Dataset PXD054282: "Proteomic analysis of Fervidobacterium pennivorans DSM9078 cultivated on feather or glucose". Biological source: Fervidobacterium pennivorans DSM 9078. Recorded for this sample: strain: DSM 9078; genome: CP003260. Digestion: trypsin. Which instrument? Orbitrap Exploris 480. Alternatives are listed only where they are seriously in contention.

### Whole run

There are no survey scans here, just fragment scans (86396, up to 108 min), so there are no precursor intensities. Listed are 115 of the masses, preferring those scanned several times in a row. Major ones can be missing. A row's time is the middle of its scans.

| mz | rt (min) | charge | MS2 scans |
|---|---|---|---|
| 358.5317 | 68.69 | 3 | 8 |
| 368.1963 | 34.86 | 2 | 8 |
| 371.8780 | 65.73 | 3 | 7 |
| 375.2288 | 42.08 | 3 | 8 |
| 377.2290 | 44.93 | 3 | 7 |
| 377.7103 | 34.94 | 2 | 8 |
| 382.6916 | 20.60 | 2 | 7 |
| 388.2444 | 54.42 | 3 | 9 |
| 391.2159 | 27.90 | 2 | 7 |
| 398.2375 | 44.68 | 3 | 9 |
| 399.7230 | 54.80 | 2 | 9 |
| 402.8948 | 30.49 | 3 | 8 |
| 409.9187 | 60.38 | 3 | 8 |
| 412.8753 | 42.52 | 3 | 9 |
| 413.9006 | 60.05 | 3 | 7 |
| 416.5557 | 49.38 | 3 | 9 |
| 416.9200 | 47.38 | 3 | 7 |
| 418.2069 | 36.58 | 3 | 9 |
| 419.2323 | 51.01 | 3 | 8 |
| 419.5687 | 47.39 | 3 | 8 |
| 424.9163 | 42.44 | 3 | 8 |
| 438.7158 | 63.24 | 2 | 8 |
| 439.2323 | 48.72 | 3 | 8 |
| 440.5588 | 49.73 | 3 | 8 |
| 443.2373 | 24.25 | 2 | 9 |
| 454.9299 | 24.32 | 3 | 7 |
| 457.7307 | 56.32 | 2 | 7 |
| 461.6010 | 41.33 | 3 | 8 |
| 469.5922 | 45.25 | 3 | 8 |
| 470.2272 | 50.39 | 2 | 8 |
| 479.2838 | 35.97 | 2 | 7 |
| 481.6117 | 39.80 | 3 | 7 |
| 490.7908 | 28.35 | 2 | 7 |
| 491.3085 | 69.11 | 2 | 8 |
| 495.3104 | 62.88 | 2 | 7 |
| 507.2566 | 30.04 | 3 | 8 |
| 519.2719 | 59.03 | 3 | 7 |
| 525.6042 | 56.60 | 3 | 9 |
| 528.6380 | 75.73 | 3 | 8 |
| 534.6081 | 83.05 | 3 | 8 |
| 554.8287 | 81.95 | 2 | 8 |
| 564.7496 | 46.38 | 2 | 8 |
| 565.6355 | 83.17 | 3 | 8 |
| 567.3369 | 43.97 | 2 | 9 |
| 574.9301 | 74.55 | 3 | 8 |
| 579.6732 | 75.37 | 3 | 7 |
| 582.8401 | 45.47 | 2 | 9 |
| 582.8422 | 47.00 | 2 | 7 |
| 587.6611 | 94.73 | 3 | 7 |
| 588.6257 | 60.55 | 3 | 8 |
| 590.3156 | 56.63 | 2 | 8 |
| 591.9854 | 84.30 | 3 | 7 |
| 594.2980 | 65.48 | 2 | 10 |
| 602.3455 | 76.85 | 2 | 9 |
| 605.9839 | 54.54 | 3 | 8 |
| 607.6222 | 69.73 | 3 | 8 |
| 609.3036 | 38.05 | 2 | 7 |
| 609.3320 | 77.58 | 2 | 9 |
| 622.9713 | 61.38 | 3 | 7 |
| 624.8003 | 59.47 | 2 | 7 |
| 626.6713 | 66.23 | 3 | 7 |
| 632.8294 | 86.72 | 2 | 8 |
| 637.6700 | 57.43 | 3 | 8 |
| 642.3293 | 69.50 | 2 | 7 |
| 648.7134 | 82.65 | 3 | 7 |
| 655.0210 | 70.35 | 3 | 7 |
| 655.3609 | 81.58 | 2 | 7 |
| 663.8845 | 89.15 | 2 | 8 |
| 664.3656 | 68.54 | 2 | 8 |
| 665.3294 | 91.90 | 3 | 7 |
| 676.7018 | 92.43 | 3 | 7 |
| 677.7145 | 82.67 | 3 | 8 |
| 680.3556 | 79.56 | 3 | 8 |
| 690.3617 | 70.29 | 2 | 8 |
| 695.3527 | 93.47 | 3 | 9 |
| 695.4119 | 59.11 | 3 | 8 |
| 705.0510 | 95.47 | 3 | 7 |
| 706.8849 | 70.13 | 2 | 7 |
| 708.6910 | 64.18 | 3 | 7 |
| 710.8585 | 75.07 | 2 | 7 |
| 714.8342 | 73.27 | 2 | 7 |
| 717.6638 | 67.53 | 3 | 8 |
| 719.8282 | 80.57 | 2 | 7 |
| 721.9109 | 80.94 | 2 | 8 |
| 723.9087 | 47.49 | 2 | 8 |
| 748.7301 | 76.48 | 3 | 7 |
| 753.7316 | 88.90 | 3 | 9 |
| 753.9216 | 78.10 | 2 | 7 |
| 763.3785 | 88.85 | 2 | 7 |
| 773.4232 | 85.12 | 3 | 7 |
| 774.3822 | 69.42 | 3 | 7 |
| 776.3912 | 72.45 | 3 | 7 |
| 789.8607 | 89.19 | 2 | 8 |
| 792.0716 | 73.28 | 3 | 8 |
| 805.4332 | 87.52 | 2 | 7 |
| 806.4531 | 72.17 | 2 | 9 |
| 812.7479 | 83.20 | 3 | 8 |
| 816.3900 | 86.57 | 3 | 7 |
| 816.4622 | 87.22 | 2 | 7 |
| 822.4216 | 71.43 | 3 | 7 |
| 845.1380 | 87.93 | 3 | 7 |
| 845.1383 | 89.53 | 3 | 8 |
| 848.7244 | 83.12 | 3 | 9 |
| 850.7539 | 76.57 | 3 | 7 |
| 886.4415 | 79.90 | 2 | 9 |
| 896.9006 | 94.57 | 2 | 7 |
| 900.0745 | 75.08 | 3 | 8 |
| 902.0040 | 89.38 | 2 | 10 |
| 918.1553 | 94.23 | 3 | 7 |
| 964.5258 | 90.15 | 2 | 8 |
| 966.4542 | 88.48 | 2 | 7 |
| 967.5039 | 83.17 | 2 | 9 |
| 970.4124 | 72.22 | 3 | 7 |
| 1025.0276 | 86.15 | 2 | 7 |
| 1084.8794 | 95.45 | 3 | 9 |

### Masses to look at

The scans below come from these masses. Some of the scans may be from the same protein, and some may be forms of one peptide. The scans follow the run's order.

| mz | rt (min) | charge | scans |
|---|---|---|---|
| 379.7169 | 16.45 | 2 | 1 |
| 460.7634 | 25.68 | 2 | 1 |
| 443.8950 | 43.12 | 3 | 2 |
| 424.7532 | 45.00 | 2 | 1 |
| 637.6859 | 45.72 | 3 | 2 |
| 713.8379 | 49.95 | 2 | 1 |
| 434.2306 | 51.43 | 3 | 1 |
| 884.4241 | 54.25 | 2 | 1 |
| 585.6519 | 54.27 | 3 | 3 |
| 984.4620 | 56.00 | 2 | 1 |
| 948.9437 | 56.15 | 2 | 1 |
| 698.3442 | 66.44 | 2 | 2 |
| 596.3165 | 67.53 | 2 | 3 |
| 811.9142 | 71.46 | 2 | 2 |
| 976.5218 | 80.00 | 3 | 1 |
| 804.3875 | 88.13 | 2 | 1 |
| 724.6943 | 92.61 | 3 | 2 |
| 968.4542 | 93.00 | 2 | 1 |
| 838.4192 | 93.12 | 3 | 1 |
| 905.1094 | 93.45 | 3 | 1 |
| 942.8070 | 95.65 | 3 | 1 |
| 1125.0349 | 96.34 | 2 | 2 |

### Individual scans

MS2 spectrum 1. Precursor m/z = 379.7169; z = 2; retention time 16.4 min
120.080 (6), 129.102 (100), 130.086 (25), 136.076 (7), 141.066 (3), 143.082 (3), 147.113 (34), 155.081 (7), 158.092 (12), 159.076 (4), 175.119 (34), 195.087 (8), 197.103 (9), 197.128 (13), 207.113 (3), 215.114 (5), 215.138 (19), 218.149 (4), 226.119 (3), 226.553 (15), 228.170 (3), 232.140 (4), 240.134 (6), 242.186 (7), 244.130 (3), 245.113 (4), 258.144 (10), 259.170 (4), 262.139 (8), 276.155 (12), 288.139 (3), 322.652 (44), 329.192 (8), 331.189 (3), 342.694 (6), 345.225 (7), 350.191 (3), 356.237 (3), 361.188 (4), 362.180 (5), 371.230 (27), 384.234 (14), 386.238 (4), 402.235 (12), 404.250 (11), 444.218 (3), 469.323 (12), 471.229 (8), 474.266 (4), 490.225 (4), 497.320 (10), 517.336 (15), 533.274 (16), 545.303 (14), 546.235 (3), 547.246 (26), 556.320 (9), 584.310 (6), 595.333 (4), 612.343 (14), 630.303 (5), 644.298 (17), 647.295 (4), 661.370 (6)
Marked peaks: y1-NH3 158.092 | y1 175.119 | b2-NH3 197.103 | y6-NH3++ 342.694 | y3 345.225 | b5 471.229 | y4 474.266 | y5 545.303 | a6 556.320 | b6 584.310
Candidate: GRAEGIR [leaning, 80%]; else other [doubtful, 20%]
From: Glucose-6-phosphate isomerase (pgi, H9UDI4), if the peptide is right

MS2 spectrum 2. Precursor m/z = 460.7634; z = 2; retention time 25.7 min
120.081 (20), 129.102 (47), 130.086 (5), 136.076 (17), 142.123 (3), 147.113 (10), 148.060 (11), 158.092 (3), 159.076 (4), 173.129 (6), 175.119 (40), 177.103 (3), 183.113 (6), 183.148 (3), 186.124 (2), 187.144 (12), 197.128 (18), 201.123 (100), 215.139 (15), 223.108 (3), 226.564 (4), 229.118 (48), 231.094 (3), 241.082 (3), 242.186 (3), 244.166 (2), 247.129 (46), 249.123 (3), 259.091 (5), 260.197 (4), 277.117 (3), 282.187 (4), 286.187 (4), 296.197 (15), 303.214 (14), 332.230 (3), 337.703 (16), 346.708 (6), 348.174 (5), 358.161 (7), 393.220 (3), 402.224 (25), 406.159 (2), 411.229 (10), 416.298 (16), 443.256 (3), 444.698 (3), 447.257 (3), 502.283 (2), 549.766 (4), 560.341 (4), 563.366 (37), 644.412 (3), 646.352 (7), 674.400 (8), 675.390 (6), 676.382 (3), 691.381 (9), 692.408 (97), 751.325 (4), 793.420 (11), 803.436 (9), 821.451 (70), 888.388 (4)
Marked peaks: imm F 120.081 | y1-NH3 158.092 | y1 175.119 | a2 201.123 | b2 229.118 | int(EE-H2O) 241.082 | int(LK) 242.186 | int(EF-CO) 249.123 | int(EE) 259.091 | int(EF) 277.117 | y4++ 282.187 | y2-NH3 286.187 | y2 303.214 | y5-H2O++ 337.703 | y5++ 346.708 | b3 358.161 | y6-H2O++ 402.224 | int(EEF) 406.159 | y6++ 411.229 | y3 416.298 | y4 563.366 | y5-H2O 674.400 | y5 692.408 | y6-H2O 803.436 | y6 821.451
Candidate: VEEFLKR [confident, 99%]
From: Glucose-6-phosphate isomerase (pgi, H9UDI4)

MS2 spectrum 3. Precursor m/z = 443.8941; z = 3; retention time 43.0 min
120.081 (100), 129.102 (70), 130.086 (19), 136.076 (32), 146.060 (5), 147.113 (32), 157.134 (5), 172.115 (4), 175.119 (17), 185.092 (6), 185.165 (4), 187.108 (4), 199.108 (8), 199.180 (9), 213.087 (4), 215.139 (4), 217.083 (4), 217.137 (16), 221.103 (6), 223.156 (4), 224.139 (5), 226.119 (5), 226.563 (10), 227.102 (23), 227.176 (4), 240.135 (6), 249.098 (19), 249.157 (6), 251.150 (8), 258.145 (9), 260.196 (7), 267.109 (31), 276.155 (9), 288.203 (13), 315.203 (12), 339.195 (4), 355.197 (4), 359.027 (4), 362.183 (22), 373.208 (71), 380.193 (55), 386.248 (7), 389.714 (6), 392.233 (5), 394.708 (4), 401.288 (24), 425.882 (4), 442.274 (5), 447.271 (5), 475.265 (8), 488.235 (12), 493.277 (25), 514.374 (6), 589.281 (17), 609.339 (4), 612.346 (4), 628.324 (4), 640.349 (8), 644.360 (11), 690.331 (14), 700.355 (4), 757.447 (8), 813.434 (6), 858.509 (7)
Marked peaks: imm F 120.081 | y1-H2O 129.102 | y1-NH3 130.086 | y1 147.113 | int(DP-CO) 185.092 | y3++ 187.108 | int(PE-CO) 199.108 | int(LI-CO) 199.180 | int(DP) 213.087 | int(TD) 217.083 | int(HL-CO) 223.156 | int(PE) 227.102 | int(LI) 227.176 | b2-H2O 249.098 | int(HL) 251.150 | y2-H2O 258.145 | b2 267.109 | y2 276.155 | y3-H2O 355.197 | b3-H2O 362.183 | y3 373.208 | b3 380.193 | b4-H2O 475.265 | y4 488.235 | b4 493.277 | y5 589.281 | a5 612.346 | b5 640.349 | y6 690.331
Candidate: EHLIFTTDPEK [confident, 99%]
From: Glucose-6-phosphate isomerase (pgi, H9UDI4)

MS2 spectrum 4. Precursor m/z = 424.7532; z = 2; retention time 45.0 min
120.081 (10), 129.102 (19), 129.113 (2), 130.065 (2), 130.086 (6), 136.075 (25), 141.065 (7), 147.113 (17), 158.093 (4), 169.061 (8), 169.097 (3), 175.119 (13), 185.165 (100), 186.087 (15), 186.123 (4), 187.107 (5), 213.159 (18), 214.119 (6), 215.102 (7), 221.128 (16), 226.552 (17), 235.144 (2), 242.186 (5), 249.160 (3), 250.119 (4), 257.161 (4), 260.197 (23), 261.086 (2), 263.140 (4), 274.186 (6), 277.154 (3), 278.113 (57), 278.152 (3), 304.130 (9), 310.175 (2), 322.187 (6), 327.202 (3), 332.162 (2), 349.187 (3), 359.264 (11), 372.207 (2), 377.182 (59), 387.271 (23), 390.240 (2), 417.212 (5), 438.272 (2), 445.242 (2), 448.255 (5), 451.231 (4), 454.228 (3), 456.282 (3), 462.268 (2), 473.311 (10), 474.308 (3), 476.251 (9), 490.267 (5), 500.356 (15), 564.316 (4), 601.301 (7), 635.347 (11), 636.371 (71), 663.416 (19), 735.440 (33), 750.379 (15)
Marked peaks: imm R 129.113 | imm Y 136.075 | a2 158.093 | b2-NH3 169.061 | y1 175.119 | b2 186.087 | y2-NH3 257.161 | y2 274.186 | y3 387.271 | y4 500.356 | y5 663.416
Candidate: ANYLIVR [confident, 99%]
From: Glucose-6-phosphate isomerase (pgi, H9UDI4)

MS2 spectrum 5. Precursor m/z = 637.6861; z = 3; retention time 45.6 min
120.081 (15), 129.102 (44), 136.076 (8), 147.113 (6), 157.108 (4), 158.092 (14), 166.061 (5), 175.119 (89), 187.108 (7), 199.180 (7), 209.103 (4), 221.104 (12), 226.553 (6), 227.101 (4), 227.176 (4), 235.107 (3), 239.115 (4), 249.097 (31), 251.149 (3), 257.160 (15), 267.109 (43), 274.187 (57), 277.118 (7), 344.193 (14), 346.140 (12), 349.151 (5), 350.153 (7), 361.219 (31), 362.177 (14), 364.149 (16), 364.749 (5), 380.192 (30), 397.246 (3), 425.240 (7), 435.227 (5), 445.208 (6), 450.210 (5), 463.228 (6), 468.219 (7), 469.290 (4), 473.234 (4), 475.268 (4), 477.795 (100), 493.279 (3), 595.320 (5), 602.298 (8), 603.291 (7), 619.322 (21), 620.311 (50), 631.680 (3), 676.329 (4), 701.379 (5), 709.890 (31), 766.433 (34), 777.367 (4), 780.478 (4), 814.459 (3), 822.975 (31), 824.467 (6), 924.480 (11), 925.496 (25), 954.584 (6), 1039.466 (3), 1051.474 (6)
Compared with scan 3, the neutral mass is about 581.38 Da heavier. Recurring here: scan 3's b2, b3 and b4. Moved by the same mass, divided by the ion's charge: that scan's y3 to 954.584 (y8 here), y3++ to 477.795 (y8++ here).
Marked peaks: imm F 120.081 | y1-H2O 157.108 | y1-NH3 158.092 | y1 175.119 | int(LI-CO) 199.180 | int(PE) 227.101 | int(LI) 227.176 | a2 239.115 | b2-H2O 249.097 | int(HL) 251.149 | b2 267.109 | y6++ 364.749 | b3 380.192 | b4-H2O 475.268 | y8++ 477.795 | b4 493.279 | parent-H2O+++ 631.680 | b12-NH3++ 676.329 | y12-NH3++ 701.379 | y12++ 709.890 | y13++ 766.433 | y14-NH3++ 814.459 | y14++ 822.975 | y8 954.584
Candidate: EHLIFTTDPEKGVLRR [fairly confident, 90%]
From: Glucose-6-phosphate isomerase (pgi, H9UDI4)

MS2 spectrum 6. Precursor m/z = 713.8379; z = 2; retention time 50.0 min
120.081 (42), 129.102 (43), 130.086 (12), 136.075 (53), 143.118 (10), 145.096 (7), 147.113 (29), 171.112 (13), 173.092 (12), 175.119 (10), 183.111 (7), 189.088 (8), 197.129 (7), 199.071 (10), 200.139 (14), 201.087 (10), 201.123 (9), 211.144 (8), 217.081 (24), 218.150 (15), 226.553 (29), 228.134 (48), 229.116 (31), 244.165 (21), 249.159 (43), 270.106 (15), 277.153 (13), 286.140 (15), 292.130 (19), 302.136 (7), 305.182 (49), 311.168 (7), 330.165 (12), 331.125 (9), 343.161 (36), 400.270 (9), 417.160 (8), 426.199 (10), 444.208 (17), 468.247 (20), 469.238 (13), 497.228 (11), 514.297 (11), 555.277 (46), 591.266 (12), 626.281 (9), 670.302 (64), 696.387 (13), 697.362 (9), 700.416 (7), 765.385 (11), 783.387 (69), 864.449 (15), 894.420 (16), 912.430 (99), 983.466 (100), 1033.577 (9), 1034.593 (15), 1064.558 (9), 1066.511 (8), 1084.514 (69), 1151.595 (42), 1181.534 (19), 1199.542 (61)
Marked peaks: y1-H2O 129.102 | y1-NH3 130.086 | imm Y 136.075 | int(GL-CO) 143.118 | int(TA-CO) 145.096 | y1 147.113 | int(GL) 171.112 | int(TA) 173.092 | int(DT-CO) 189.088 | int(DT-H2O) 199.071 | a3 200.139 | int(AE) 201.087 | y2-NH3 201.123 | int(DT) 217.081 | y2 218.150 | b3 228.134 | int(LD) 229.116 | int(GLD) 286.140 | int(TAE) 302.136 | y3 305.182 | int(LDT) 330.165 | b4 343.161 | int(DTAE) 417.160 | b5-H2O 426.199 | b5 444.208 | y4 468.247 | y5 555.277 | y11-H2O++ 591.266 | b7-H2O 626.281 | y6 670.302 | y7 783.387 | y8-H2O 894.420 | y8 912.430 | y9 983.466 | y10-H2O 1066.511 | y10 1084.514 | y11-H2O 1181.534 | y11 1199.542
Candidate: GGLDTAEIDSYSAK [confident, 99%]
From: Glucose-6-phosphate isomerase (pgi, H9UDI4)

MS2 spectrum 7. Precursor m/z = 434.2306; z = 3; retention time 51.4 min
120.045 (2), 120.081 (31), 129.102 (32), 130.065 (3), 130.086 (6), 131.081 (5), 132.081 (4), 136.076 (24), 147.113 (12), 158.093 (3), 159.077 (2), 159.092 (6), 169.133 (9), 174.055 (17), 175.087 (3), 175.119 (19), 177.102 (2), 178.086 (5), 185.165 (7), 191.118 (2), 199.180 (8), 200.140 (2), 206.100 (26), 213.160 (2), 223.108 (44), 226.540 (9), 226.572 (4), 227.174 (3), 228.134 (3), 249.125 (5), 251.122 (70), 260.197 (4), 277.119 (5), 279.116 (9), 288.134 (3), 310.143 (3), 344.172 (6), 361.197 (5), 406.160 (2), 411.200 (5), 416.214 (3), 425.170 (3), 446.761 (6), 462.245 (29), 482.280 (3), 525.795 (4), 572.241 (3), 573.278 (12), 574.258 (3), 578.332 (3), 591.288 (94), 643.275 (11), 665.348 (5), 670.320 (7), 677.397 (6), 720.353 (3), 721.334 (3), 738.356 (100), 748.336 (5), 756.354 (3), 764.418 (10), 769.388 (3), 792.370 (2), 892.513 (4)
Marked peaks: imm F 120.081 | y1-H2O 129.102 | y1-NH3 130.086 | imm Y 136.076 | y1 147.113 | a2 223.108 | y2 260.197 | a3 310.143 | int(EEF) 406.160 | y7++ 446.761 | y8++ 482.280 | y9++ 525.795 | y5 665.348 | y6 764.418 | y7 892.513
Candidate: SYSAKVEEFLK [fairly confident, 95%]
From: Glucose-6-phosphate isomerase (pgi, H9UDI4)

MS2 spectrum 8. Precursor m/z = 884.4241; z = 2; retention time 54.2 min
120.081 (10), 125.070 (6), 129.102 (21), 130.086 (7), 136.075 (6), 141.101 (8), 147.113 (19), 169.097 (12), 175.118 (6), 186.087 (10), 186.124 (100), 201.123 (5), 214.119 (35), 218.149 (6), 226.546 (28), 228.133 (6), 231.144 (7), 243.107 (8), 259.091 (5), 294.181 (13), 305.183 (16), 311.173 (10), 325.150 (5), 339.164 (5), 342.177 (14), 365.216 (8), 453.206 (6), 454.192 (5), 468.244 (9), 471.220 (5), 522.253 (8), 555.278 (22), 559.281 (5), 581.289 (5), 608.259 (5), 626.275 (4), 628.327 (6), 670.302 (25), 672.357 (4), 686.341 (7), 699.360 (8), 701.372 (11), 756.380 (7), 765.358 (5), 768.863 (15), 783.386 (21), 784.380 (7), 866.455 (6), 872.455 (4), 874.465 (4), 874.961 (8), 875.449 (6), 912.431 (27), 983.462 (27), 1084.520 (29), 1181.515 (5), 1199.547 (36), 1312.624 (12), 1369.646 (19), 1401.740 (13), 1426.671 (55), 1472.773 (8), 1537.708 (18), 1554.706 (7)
Against scan 6, the neutral mass is about 341.17 Da heavier. Shared peaks include that scan's y4, y5, y6, y7, y8, y9, y10 and y11.
Marked peaks: y1-H2O 129.102 | y1-NH3 130.086 | imm Y 136.075 | y1 147.113 | int(QG) 186.087 | a2 186.124 | y2-NH3 201.123 | b2 214.119 | y2 218.149 | int(VQ) 228.133 | int(QGG) 243.107 | y3 305.183 | b3-NH3 325.150 | b3 342.177 | y4 468.244 | y5 555.278 | y6 670.302 | y15-H2O++ 768.863 | y7 783.386 | y8 912.431 | y9 983.462 | y10 1084.520 | y11 1199.547 | y12 1312.624 | y13 1369.646 | y14 1426.671 | y15-NH3 1537.708
Candidate: NVQGGLDTAEIDSYSAK [confident, 99%]
From: Glucose-6-phosphate isomerase (pgi, H9UDI4)

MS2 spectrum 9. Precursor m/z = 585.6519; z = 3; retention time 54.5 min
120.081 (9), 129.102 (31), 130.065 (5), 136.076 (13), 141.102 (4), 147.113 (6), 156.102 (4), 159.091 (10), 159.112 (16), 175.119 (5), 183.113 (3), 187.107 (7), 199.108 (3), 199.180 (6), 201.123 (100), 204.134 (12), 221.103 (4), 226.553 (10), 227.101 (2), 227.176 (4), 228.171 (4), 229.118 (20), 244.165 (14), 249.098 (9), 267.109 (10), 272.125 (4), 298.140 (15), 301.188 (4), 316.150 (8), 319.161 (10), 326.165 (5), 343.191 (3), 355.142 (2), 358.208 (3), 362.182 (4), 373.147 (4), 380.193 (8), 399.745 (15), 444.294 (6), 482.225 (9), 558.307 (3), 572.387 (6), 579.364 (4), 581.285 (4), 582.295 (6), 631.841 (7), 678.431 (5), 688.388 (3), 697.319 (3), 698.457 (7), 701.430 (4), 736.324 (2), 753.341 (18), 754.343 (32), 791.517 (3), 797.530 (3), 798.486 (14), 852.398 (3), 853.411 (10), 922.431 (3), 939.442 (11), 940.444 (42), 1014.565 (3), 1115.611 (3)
Against scan 5, the neutral mass is about 156.10 Da lighter. Recurring here: that scan's b2, b3 and y1. Shifted by that mass, divided by the ion's charge: that scan's y8 to 798.486 (y7 here), y8++ to 399.745 (y7++ here), y12++ to 631.841 (y11++ here), y13++ to 688.388 (y12++ here).
Marked peaks: imm F 120.081 | y1 175.119 | b2-H2O 249.098 | b2 267.109 | b3-H2O 362.182 | b3 380.193 | y7++ 399.745 | y4 444.294 | y10++ 558.307 | y5 572.387 | y11++ 631.841 | y12++ 688.388 | y6 701.430 | y7 798.486 | y9 1014.565 | y10 1115.611
Candidate: EHLIFTTDPEKGVLR [confident, 99%]
From: Glucose-6-phosphate isomerase (pgi, H9UDI4)
Further peaks fit a co-eluting peptide: DISVGDVYDGK, 2+, precursor 584.28. Ions: y1 147.113 | y2 204.134 | b2 229.118 | b3 316.150 | y3 319.161 | y4 482.225 | y7 753.341 | y9 939.442

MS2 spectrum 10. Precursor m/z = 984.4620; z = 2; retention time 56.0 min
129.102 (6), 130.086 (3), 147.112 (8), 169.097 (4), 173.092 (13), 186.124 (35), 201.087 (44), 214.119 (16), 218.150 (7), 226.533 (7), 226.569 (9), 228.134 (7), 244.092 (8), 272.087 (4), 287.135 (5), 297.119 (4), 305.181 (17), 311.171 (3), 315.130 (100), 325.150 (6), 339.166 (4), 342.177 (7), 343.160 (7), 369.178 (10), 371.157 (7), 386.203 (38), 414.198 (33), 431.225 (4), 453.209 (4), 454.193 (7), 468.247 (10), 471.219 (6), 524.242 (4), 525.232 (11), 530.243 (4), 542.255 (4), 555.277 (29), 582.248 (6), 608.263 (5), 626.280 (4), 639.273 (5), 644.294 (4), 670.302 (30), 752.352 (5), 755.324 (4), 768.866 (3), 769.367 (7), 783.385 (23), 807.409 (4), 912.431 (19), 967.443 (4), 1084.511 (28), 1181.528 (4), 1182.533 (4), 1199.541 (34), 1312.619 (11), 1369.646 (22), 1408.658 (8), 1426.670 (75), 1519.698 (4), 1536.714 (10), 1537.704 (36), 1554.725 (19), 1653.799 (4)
Against scan 8, this peptide measures about 200.08 Da heavier. The peaks in common include that scan's y6, y7, y8, y10, y11, y12, y13 and y14. Moved by the same mass: that scan's b2 to 414.198 (b4 here), b3 to 542.255 (b5 here).
Marked peaks: y1-H2O 129.102 | y1-NH3 130.086 | y1 147.112 | a2 173.092 | int(NV-CO) 186.124 | b2 201.087 | int(NV) 214.119 | y2 218.150 | int(VQ) 228.134 | int(EN) 244.092 | a3 287.135 | b3-H2O 297.119 | y3 305.181 | b3 315.130 | int(ENV-H2O) 325.150 | int(NVQ) 342.177 | int(ENV) 343.160 | a4 386.203 | b4 414.198 | y4 468.247 | int(ENVQ) 471.219 | b5-H2O 524.242 | b5-NH3 525.232 | b5 542.255 | y5 555.277 | b6-NH3 582.248 | b7-NH3 639.273 | y6 670.302 | b8-NH3 752.352 | y15-H2O++ 768.866 | y7 783.385 | y8 912.431 | b10-H2O 967.443 | y10 1084.511 | y11-H2O 1181.528 | y11-H2O M+1 1182.533 | y11 1199.541 | y12 1312.619 | y13 1369.646 | y14-H2O 1408.658 | y14 1426.670 | y15-H2O 1536.714 | y15-NH3 1537.704 | y15 1554.725 | y16 1653.799
Candidate: AENVQGGLDTAEIDSYSAK [confident, 99%]
From: Glucose-6-phosphate isomerase (pgi, H9UDI4)

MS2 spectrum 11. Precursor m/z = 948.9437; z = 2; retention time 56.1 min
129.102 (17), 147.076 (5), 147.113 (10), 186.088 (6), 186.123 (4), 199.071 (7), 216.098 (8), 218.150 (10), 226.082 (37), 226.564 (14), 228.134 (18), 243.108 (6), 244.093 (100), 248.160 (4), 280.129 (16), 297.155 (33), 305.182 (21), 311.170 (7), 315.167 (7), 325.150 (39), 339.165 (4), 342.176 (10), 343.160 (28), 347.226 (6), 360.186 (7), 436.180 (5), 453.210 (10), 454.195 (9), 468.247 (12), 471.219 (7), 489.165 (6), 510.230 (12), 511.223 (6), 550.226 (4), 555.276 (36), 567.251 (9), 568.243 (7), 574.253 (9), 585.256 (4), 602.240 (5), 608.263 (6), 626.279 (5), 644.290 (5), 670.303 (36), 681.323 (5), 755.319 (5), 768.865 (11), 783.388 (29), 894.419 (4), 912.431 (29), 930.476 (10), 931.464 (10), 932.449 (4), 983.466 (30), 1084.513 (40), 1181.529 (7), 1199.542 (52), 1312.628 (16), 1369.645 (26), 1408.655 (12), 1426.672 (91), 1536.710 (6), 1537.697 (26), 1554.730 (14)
Relative to scan 10, this peptide measures about 71.04 Da lighter. Shared peaks include scan 10's y7, y8, y10, y11, y12, y13, y14 and y15. Moved by the same mass: scan 10's b3 to 244.093 (b2 here), b4 to 343.160 (b3 here), b5 to 471.219 (b4 here).
Marked peaks: y1-H2O 129.102 | y1 147.113 | int(QG) 186.088 | a2 216.098 | y2 218.150 | b2-H2O 226.082 | int(VQ) 228.134 | int(QGG) 243.108 | b2 244.093 | y3 305.182 | a3 315.167 | b3-H2O 325.150 | int(NVQ) 342.176 | b3 343.160 | b4-H2O 453.210 | b4-NH3 454.195 | y4 468.247 | b4 471.219 | b5-H2O 510.230 | y5 555.276 | b6-H2O 567.251 | b6 585.256 | y6 670.303 | b7-NH3 681.323 | y15-H2O++ 768.865 | y7 783.388 | y8-H2O 894.419 | y8 912.431 | y9 983.466 | y10 1084.513 | y11-H2O 1181.529 | y11 1199.542 | y12 1312.628 | y13 1369.645 | y14-H2O 1408.655 | y14 1426.672 | y15-H2O 1536.710 | y15-NH3 1537.697 | y15 1554.730
Candidate: ENVQGGLDTAEIDSYSAK [confident, 99%]
From: Glucose-6-phosphate isomerase (pgi, H9UDI4)

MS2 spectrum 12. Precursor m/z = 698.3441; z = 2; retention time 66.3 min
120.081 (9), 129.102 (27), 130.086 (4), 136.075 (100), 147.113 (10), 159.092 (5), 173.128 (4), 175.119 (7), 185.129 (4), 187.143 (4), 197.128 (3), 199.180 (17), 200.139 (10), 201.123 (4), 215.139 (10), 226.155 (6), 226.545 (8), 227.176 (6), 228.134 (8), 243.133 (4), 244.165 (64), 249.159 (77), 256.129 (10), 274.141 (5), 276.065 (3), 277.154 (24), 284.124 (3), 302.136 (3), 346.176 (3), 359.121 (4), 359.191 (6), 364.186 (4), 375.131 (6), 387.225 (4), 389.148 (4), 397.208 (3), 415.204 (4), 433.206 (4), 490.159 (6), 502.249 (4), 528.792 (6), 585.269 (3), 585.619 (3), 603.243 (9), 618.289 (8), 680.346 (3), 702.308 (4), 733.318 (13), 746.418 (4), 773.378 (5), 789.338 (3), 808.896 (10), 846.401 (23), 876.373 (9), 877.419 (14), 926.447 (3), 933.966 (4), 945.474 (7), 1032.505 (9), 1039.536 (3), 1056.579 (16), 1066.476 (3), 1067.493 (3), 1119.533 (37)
Marked peaks: y1-H2O 129.102 | y1-NH3 130.086 | imm Y 136.075 | y1 147.113 | int(LS-CO) 173.128 | int(LS) 201.123 | y2-H2O 226.155 | y2 244.165 | a2 249.159 | int(SSV-H2O) 256.129 | int(SSV) 274.141 | int(DC(cam)) 276.065 | b2 277.154 | b3-H2O 346.176 | y3 359.191 | b3 364.186 | int(DC(cam)V) 375.131 | int(LSSV) 387.225 | int(LDC(cam)) 389.148 | b4-H2O 433.206 | int(DC(cam)VD) 490.159 | y5 618.289 | y6 733.318 | y7 846.401 | y8 945.474 | y9 1032.505 | y10 1119.533
Candidate: YLSSVLDC(cam)VDPK [confident, 99%]
From: Glucose-6-phosphate isomerase (pgi, H9UDI4)

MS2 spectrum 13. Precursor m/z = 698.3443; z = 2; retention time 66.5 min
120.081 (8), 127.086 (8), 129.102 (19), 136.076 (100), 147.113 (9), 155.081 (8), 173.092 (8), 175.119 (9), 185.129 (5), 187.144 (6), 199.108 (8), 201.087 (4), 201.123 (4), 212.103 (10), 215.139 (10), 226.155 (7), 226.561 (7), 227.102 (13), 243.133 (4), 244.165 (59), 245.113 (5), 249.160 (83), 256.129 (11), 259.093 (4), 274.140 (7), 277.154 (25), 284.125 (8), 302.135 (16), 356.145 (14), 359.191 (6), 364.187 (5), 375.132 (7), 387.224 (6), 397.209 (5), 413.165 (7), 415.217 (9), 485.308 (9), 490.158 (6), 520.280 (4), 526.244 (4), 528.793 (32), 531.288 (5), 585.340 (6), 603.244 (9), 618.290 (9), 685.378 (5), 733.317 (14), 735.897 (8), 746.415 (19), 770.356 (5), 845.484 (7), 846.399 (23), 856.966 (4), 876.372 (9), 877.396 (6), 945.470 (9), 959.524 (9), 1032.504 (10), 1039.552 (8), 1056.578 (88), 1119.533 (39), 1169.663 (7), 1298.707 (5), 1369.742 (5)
The same precursor as scan 12 and at about the same time. Shared peaks include scan 12's y2, y3, y5, y6, y7, y8, y9 and y10.
Marked peaks: y1-H2O 129.102 | imm Y 136.076 | y1 147.113 | int(LS) 201.123 | y2-H2O 226.155 | y2 244.165 | a2 249.160 | int(SSV-H2O) 256.129 | int(SSV) 274.140 | b2 277.154 | y3 359.191 | b3 364.187 | int(DC(cam)V) 375.132 | int(LSSV) 387.224 | int(SVLD) 415.217 | int(DC(cam)VD) 490.158 | y5 618.290 | y6 733.317 | y7 846.399 | y8 945.470 | y9 1032.504 | y10 1119.533
Candidate: YLSSVLDC(cam)VDPK [confident, 99%]
From: Glucose-6-phosphate isomerase (pgi, H9UDI4)

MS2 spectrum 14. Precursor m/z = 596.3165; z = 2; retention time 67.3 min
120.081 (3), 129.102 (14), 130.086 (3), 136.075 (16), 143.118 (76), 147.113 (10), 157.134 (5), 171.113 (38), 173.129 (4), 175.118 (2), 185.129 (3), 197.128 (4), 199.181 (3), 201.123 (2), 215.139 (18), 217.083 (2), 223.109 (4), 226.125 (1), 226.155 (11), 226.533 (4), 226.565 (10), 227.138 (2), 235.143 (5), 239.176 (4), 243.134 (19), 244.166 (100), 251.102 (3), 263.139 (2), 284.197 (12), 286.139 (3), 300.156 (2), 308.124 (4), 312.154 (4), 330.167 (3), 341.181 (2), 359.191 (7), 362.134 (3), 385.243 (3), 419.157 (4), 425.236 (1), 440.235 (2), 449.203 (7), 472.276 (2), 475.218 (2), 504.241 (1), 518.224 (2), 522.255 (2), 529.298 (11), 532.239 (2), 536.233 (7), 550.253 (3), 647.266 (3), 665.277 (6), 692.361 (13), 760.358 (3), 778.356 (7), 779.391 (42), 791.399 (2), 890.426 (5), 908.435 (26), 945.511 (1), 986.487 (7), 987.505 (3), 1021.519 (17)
Marked peaks: y1-H2O 129.102 | y1-NH3 130.086 | imm Y 136.075 | a2 143.118 | y1 147.113 | b2 171.113 | int(LE-CO) 215.139 | int(ES) 217.083 | int(SY-CO) 223.109 | y2-H2O 226.155 | y2-NH3 227.138 | int(LE) 243.134 | y2 244.166 | int(SY) 251.102 | b3 284.197 | int(GLD) 286.139 | int(SYG) 308.124 | int(LES-H2O) 312.154 | int(LES) 330.167 | y3-H2O 341.181 | y3 359.191 | int(YGLD) 449.203 | y4 472.276 | y5 529.298 | y6 692.361 | y7 779.391 | y8-H2O 890.426 | y8 908.435 | y9 1021.519
Candidate: GILESYGLDPK [tentative, 50%]; else GLLESYGLDPK [tentative, 50%]
The I/L forms fit the peaks equally well.
From: Glucose-6-phosphate isomerase (pgi, H9UDI4)

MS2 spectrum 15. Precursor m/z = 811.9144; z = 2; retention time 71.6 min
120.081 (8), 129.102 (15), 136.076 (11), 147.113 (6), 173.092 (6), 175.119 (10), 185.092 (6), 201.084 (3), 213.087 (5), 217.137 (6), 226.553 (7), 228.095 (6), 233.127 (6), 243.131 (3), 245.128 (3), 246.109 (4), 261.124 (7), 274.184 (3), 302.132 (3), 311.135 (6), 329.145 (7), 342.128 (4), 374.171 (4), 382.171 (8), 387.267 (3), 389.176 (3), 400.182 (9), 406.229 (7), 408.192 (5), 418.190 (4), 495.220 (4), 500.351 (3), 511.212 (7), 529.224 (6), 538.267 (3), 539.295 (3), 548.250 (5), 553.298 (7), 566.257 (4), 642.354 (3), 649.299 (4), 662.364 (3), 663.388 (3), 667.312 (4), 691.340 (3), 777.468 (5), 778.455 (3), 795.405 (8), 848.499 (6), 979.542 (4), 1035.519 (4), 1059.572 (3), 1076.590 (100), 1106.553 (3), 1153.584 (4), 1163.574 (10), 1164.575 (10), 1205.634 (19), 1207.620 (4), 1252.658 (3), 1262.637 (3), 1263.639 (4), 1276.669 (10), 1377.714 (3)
Against scan 4, this peptide measures about 774.32 Da heavier. Recurring here: scan 4's y1, y2, y3 and y4.
Marked peaks: imm Y 136.076 | int(TA) 173.092 | y1 175.119 | b3-H2O 228.095 | b3 246.109 | y2 274.184 | int(TAE) 302.132 | b4-H2O 329.145 | y3 387.267 | b5-H2O 400.182 | b5 418.190 | y4 500.351 | b6-H2O 529.224 | y6 777.468 | y7 848.499 | y8 979.542 | y9-NH3 1059.572 | y9 1076.590 | y10 1205.634 | y11 1276.669 | y12 1377.714
Candidate: SGTTAEPMANYLIVR [confident, 99%]
From: Glucose-6-phosphate isomerase (pgi, H9UDI4)

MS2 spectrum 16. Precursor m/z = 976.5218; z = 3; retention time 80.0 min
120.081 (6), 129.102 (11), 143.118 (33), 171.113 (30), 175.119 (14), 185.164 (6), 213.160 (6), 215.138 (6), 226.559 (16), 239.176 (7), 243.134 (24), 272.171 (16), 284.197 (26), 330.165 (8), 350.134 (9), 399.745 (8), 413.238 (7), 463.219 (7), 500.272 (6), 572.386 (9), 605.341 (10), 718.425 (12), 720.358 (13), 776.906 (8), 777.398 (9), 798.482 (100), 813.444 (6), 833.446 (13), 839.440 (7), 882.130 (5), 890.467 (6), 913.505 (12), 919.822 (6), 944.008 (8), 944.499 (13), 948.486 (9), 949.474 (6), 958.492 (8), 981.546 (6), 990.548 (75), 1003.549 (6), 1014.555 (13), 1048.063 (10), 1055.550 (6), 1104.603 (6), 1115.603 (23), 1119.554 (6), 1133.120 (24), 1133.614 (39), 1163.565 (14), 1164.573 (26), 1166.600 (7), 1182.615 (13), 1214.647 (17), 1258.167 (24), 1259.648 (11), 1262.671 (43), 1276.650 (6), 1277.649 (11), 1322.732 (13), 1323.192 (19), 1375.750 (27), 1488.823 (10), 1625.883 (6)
Marked peaks: imm F 120.081 | a2 143.118 | b2 171.113 | y1 175.119 | int(VL-CO) 185.164 | int(VL) 213.160 | int(LE-CO) 215.138 | int(LE) 243.134 | b3 284.197 | int(LES) 330.165 | y7++ 399.745 | b4 413.238 | b5 500.272 | y5 572.386 | int(PKEHL) 605.341 | int(PKEHLI) 718.425 | b7 720.358 | b14++ 776.906 | y7 798.482 | y14++ 813.444 | b8 833.446 | y23+++ 882.130 | y8 913.505 | y24+++ 919.822 | y17-H2O++ 981.546 | y17++ 990.548 | y9 1014.555 | y18++ 1048.063 | y19++ 1104.603 | y10 1115.603 | y20++ 1133.120 | y20++ M+1 1133.614 | y21++ 1214.647 | y22++ 1258.167 | y11 1262.671 | y12 1375.750 | y14 1625.883
Candidate: GILESYGLDPKEHLIFTTDPEKGVLR [tentative, 50%]; else GLLESYGLDPKEHLIFTTDPEKGVLR [tentative, 50%]
The I/L forms fit the peaks equally well.
From: Glucose-6-phosphate isomerase (pgi, H9UDI4)

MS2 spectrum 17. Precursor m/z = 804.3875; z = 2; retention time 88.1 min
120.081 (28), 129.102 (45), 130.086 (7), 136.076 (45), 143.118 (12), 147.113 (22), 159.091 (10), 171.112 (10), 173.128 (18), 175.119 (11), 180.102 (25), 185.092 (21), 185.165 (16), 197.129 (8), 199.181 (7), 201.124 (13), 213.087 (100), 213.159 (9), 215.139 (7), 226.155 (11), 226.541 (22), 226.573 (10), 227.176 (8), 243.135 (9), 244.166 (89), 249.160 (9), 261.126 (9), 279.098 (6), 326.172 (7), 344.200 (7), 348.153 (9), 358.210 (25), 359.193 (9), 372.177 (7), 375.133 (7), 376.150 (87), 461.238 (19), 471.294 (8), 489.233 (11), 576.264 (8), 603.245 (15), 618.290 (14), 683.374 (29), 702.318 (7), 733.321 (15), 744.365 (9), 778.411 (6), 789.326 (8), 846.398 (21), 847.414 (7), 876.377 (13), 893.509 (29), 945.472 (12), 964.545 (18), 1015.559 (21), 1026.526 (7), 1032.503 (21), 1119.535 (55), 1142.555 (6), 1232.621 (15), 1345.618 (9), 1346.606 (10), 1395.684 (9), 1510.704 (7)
Relative to scan 13, the neutral mass is about 212.09 Da heavier. The peaks in common include that scan's y2, y3, y5, y6, y7, y8, y9 and y10. Moved by the same mass: that scan's b2 to 489.233 (b4 here), b3 to 576.264 (b5 here).
Marked peaks: y1-H2O 129.102 | y1-NH3 130.086 | imm Y 136.076 | y1 147.113 | int(LS-CO) 173.128 | a2 185.092 | int(VL-CO) 185.165 | int(LS) 201.124 | b2 213.087 | int(VL) 213.159 | y2-H2O 226.155 | y2 244.166 | int(DY) 279.098 | a3 348.153 | y3 359.193 | int(DC(cam)V) 375.133 | b3 376.150 | a4 461.238 | b4 489.233 | b5 576.264 | y5 618.290 | y6 733.321 | y7 846.398 | y8 945.472 | y9 1032.503 | y10 1119.535 | y11 1232.621 | y12 1395.684 | y13 1510.704
Candidate: PDYLSSVLDC(cam)VDPK [confident, 99%]
From: Glucose-6-phosphate isomerase (pgi, H9UDI4)

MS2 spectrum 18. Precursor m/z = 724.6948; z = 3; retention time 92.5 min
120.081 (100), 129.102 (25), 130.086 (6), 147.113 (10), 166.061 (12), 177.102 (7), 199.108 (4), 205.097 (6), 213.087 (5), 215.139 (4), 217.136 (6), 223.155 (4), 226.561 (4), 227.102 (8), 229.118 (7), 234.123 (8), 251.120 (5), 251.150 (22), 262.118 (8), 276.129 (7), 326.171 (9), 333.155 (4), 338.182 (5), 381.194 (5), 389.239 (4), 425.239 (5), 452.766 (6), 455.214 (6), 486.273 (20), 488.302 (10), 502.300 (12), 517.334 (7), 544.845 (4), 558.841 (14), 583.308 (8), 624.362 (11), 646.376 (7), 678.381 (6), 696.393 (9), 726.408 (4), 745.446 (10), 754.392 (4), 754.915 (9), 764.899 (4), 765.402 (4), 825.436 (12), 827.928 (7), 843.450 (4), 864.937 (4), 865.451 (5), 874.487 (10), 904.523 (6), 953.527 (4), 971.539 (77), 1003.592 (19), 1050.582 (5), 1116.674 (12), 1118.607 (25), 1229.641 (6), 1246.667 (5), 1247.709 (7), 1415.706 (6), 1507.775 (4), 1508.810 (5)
Compared with scan 6, this peptide measures about 745.40 Da heavier. The peaks in common include that scan's y1. Moved by the same mass: that scan's y3 to 1050.582 (y9 here), y6 to 1415.706 (y12 here).
Marked peaks: imm F 120.081 | y1-H2O 129.102 | y1-NH3 130.086 | y1 147.113 | y13++ 764.899 | y13++ M+1 765.402 | y15++ 864.937 | y9 1050.582 | y12 1415.706
Candidate: GGLDTAEIDSYSAKVEEFLK [fairly confident, 90%]
From: Glucose-6-phosphate isomerase (pgi, H9UDI4)

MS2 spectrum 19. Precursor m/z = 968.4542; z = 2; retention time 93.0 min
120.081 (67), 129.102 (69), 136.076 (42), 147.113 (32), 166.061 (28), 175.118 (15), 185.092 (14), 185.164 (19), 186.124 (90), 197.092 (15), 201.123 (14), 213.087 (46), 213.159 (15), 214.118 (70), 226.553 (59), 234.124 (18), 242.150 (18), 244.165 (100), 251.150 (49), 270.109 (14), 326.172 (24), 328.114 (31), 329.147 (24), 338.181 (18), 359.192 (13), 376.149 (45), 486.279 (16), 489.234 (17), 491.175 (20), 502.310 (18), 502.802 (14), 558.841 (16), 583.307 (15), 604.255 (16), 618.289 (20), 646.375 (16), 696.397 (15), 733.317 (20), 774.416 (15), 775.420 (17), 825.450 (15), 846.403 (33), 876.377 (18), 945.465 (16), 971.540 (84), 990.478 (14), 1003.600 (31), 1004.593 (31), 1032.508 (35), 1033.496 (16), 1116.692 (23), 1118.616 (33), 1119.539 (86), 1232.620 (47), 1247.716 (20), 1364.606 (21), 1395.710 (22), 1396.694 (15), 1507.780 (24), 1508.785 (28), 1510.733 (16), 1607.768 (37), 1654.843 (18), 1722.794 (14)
Compared with scan 17, the neutral mass is about 328.13 Da heavier. Recurring here: that scan's y5, y6, y7, y8, y9, y10, y11 and y13.
Marked peaks: y1-H2O 129.102 | imm Y 136.076 | y1 147.113 | a2 186.124 | b2-NH3 197.092 | b2 214.118 | y2 244.165 | int(DPD) 328.114 | b3 329.147 | y3 359.192 | int(PDY) 376.149 | int(PDYL) 489.234 | int(DPDY) 491.175 | y5 618.289 | y6 733.317 | y7 846.403 | y8 945.465 | y9 1032.508 | y10 1119.539 | y11 1232.620 | y13 1510.733 | y14 1607.768 | y15 1722.794
Candidate: NVDPDYLSSVLDC(cam)VDPK [confident, 99%]
From: Glucose-6-phosphate isomerase (pgi, H9UDI4)

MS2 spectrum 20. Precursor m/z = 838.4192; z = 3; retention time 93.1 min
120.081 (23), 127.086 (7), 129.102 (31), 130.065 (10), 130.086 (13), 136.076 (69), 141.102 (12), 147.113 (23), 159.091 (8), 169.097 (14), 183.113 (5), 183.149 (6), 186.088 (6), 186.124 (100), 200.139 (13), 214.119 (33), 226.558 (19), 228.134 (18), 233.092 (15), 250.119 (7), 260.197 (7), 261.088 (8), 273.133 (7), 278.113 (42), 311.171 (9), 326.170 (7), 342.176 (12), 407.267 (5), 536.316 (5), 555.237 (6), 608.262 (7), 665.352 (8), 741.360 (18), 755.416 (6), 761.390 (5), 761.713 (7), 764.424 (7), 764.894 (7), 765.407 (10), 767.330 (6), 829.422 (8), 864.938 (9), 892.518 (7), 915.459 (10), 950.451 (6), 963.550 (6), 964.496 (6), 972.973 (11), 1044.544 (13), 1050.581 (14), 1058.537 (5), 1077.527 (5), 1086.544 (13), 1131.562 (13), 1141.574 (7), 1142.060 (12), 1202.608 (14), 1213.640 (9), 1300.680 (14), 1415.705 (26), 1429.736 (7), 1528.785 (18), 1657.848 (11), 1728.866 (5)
Relative to scan 18, this peptide measures about 341.17 Da heavier. The peaks in common include that scan's y1, y9, y12, y13++ and y15++.
Marked peaks: imm F 120.081 | y1-H2O 129.102 | y1-NH3 130.086 | imm Y 136.076 | y1 147.113 | int(QG) 186.088 | a2 186.124 | int(AK) 200.139 | b2 214.119 | int(VQ) 228.134 | y2 260.197 | b3 342.176 | y3 407.267 | y4 536.316 | y5 665.352 | y6 764.424 | y13++ 764.894 | y14++ 829.422 | y15++ 864.938 | y7 892.518 | y16++ 915.459 | y8 963.550 | y17++ 972.973 | y9 1050.581 | y20-H2O++ 1077.527 | y20++ 1086.544 | y21-H2O++ 1141.574 | y21-NH3++ 1142.060 | y10 1213.640 | y11 1300.680 | y12 1415.705 | y13 1528.785 | y14 1657.848 | y15 1728.866
Candidate: NVQGGLDTAEIDSYSAKVEEFLK [confident, 99%]
From: Glucose-6-phosphate isomerase (pgi, H9UDI4)

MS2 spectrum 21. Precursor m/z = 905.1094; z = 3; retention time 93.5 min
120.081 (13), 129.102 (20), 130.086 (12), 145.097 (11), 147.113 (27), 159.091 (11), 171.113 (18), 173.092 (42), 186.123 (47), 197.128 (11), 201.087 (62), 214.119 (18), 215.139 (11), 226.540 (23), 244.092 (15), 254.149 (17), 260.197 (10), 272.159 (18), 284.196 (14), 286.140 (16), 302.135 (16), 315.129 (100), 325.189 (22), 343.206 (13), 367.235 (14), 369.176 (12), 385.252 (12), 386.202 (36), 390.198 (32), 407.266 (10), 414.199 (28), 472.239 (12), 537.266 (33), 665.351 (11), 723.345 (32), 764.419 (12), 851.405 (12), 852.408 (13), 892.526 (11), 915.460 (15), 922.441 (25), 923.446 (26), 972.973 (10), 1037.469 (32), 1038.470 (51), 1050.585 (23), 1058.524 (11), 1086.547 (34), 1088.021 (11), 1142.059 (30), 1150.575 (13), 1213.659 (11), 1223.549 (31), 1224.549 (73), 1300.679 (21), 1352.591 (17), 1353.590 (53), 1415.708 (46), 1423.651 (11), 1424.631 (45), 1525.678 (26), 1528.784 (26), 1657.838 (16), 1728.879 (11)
Compared with scan 20, this peptide measures about 200.07 Da heavier. Shared peaks include scan 20's y11, y12, y13, y14, y15, y16++, y17++ and y20++. Moved by the same mass: that scan's b2 to 414.199 (b4 here).
Marked peaks: imm F 120.081 | y1-H2O 129.102 | y1-NH3 130.086 | y1 147.113 | int(GL) 171.113 | a2 173.092 | int(NV-CO) 186.123 | b2 201.087 | int(NV) 214.119 | int(EN) 244.092 | y2 260.197 | int(GLD) 286.140 | int(TAE) 302.135 | b3 315.129 | a4 386.202 | y3 407.266 | b4 414.199 | y5 665.351 | y6 764.419 | y7 892.526 | y16++ 915.460 | y17++ 972.973 | y9 1050.585 | y20++ 1086.547 | y21-NH3++ 1142.059 | y21++ 1150.575 | y10 1213.659 | y11 1300.679 | y12 1415.708 | y13 1528.784 | y14 1657.838 | y15 1728.879
Candidate: AENVQGGLDTAEIDSYSAKVEEFLK [confident, 99%]
From: Glucose-6-phosphate isomerase (pgi, H9UDI4)

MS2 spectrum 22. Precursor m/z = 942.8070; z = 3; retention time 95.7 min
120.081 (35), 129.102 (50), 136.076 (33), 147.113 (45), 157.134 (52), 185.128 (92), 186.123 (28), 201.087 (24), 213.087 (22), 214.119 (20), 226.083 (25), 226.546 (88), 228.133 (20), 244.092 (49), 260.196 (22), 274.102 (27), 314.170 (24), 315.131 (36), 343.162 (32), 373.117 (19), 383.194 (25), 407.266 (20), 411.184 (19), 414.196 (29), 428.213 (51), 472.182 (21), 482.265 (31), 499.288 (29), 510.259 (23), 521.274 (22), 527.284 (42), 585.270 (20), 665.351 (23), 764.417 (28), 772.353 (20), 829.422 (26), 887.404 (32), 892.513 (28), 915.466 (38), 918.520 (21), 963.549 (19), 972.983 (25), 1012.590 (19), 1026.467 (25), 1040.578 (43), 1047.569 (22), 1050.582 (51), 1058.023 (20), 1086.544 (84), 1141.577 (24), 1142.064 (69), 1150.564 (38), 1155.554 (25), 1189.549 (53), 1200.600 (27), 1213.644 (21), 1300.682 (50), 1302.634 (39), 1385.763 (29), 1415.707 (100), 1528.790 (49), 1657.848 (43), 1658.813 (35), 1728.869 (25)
Against scan 21, the neutral mass is about 113.09 Da heavier. Recurring here: scan 21's y12, y13, y14, y15, y16++, y17++, y20++ and y21++. Shifted by that mass: that scan's b2 to 314.170 (b3 here), b3 to 428.213 (b4 here), b4 to 527.284 (b5 here).
Marked peaks: imm F 120.081 | y1-H2O 129.102 | imm Y 136.076 | y1 147.113 | a2 157.134 | b2 185.128 | int(NV-CO) 186.123 | int(AE) 201.087 | int(NV) 214.119 | int(EN-H2O) 226.083 | int(VQ) 228.133 | int(EN) 244.092 | y2 260.196 | b3 314.170 | int(AEN) 315.131 | int(ENV) 343.162 | y3 407.266 | b4-NH3 411.184 | int(AENV) 414.196 | b4 428.213 | a5 499.288 | b5-NH3 510.259 | b5 527.284 | y5 665.351 | y6 764.417 | y14++ 829.422 | y7 892.513 | y16++ 915.466 | y8 963.549 | y17++ 972.983 | y9 1050.582 | y19++ 1058.023 | y20++ 1086.544 | y21-NH3++ 1142.064 | y21++ 1150.564 | y10 1213.644 | y11 1300.682 | y12 1415.707 | y13 1528.790 | y14 1657.848 | y15 1728.869
Candidate: LAENVQGGLDTAEIDSYSAKVEEFLK [confident, 99%]
From: Glucose-6-phosphate isomerase (pgi, H9UDI4)

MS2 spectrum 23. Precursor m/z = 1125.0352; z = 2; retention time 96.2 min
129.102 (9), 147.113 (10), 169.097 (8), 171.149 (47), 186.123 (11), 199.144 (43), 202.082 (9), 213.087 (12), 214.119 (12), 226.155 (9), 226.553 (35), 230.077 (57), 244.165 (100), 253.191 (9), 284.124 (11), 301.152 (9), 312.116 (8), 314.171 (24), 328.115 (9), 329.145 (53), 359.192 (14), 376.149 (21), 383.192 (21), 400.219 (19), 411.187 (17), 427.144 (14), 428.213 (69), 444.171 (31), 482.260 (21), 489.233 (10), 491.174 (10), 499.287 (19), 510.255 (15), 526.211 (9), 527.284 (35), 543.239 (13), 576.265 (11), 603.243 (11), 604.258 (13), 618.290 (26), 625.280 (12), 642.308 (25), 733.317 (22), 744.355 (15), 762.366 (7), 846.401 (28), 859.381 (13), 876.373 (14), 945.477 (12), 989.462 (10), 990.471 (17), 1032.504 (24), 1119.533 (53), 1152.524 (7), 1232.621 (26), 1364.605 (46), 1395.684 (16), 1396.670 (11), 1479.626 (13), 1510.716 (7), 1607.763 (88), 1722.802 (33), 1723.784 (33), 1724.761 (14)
Relative to scan 19, this peptide measures about 313.16 Da heavier. The peaks in common include that scan's y7, y8, y9, y10, y11, y13, y14 and y15. Moved by the same mass: that scan's b2 to 527.284 (b5 here), b3 to 642.308 (b6 here).
Marked peaks: y1-H2O 129.102 | y1 147.113 | a2 171.149 | int(NV-CO) 186.123 | b2 199.144 | int(DN-CO) 202.082 | int(DP) 213.087 | int(NV) 214.119 | y2-H2O 226.155 | int(DN) 230.077 | y2 244.165 | b3 314.171 | int(DPD) 328.115 | int(VDN) 329.145 | y3 359.192 | int(PDY) 376.149 | a4 400.219 | b4-NH3 411.187 | b4 428.213 | int(DNVD) 444.171 | int(PDYL) 489.233 | int(DPDY) 491.174 | a5 499.287 | b5-NH3 510.255 | b5 527.284 | int(PDYLS) 576.265 | y5 618.290 | b6-NH3 625.280 | b6 642.308 | y6 733.317 | y7 846.401 | y8 945.477 | y9 1032.504 | y10 1119.533 | y11 1232.621 | y12 1395.684 | y13 1510.716 | y14 1607.763 | y15 1722.802
Candidate: VVDNVDPDYLSSVLDC(cam)VDPK [confident, 99%]
From: Glucose-6-phosphate isomerase (pgi, H9UDI4)

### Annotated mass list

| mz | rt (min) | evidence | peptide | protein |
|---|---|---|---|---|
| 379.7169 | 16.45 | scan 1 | GRAEGIR (uncertain) | pgi, if the peptide is right |
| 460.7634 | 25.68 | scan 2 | VEEFLKR | pgi |
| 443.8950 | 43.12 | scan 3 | EHLIFTTDPEK | pgi |
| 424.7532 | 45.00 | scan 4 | ANYLIVR | pgi |
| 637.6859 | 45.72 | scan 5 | EHLIFTTDPEKGVLRR | pgi |
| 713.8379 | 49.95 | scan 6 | GGLDTAEIDSYSAK | pgi |
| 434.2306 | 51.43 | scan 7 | SYSAKVEEFLK | pgi |
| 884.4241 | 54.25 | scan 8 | NVQGGLDTAEIDSYSAK | pgi |
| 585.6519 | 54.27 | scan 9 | EHLIFTTDPEKGVLR | pgi |
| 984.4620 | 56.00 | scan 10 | AENVQGGLDTAEIDSYSAK | pgi |
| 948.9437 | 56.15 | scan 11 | ENVQGGLDTAEIDSYSAK | pgi |
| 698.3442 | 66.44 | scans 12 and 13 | YLSSVLDC(cam)VDPK | pgi |
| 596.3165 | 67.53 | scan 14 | GILESYGLDPK (I or L uncertain) | pgi |
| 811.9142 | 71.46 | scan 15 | SGTTAEPMANYLIVR | pgi |
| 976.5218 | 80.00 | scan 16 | GILESYGLDPKEHLIFTTDPEKGVLR (I or L uncertain) | pgi |
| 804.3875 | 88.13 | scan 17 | PDYLSSVLDC(cam)VDPK | pgi |
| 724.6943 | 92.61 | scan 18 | GGLDTAEIDSYSAKVEEFLK | pgi |
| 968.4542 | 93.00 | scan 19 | NVDPDYLSSVLDC(cam)VDPK | pgi |
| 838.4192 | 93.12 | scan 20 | NVQGGLDTAEIDSYSAKVEEFLK | pgi |
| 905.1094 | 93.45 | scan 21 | AENVQGGLDTAEIDSYSAKVEEFLK | pgi |
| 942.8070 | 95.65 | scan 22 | LAENVQGGLDTAEIDSYSAKVEEFLK | pgi |
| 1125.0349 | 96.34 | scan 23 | VVDNVDPDYLSSVLDC(cam)VDPK | pgi |

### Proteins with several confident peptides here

- Scans 2, 3, 4, 5, 6, 7, 8, 9, 10, 11, 12, 13, 14, 15, 16, 17, 18, 19, 20, 21, 22 and 23: 21 peptides of Glucose-6-phosphate isomerase (pgi, H9UDI4). These scans cover residues 10-36, 110-129 and 139-180 of its 453 residues. Scan 1 may belong here too.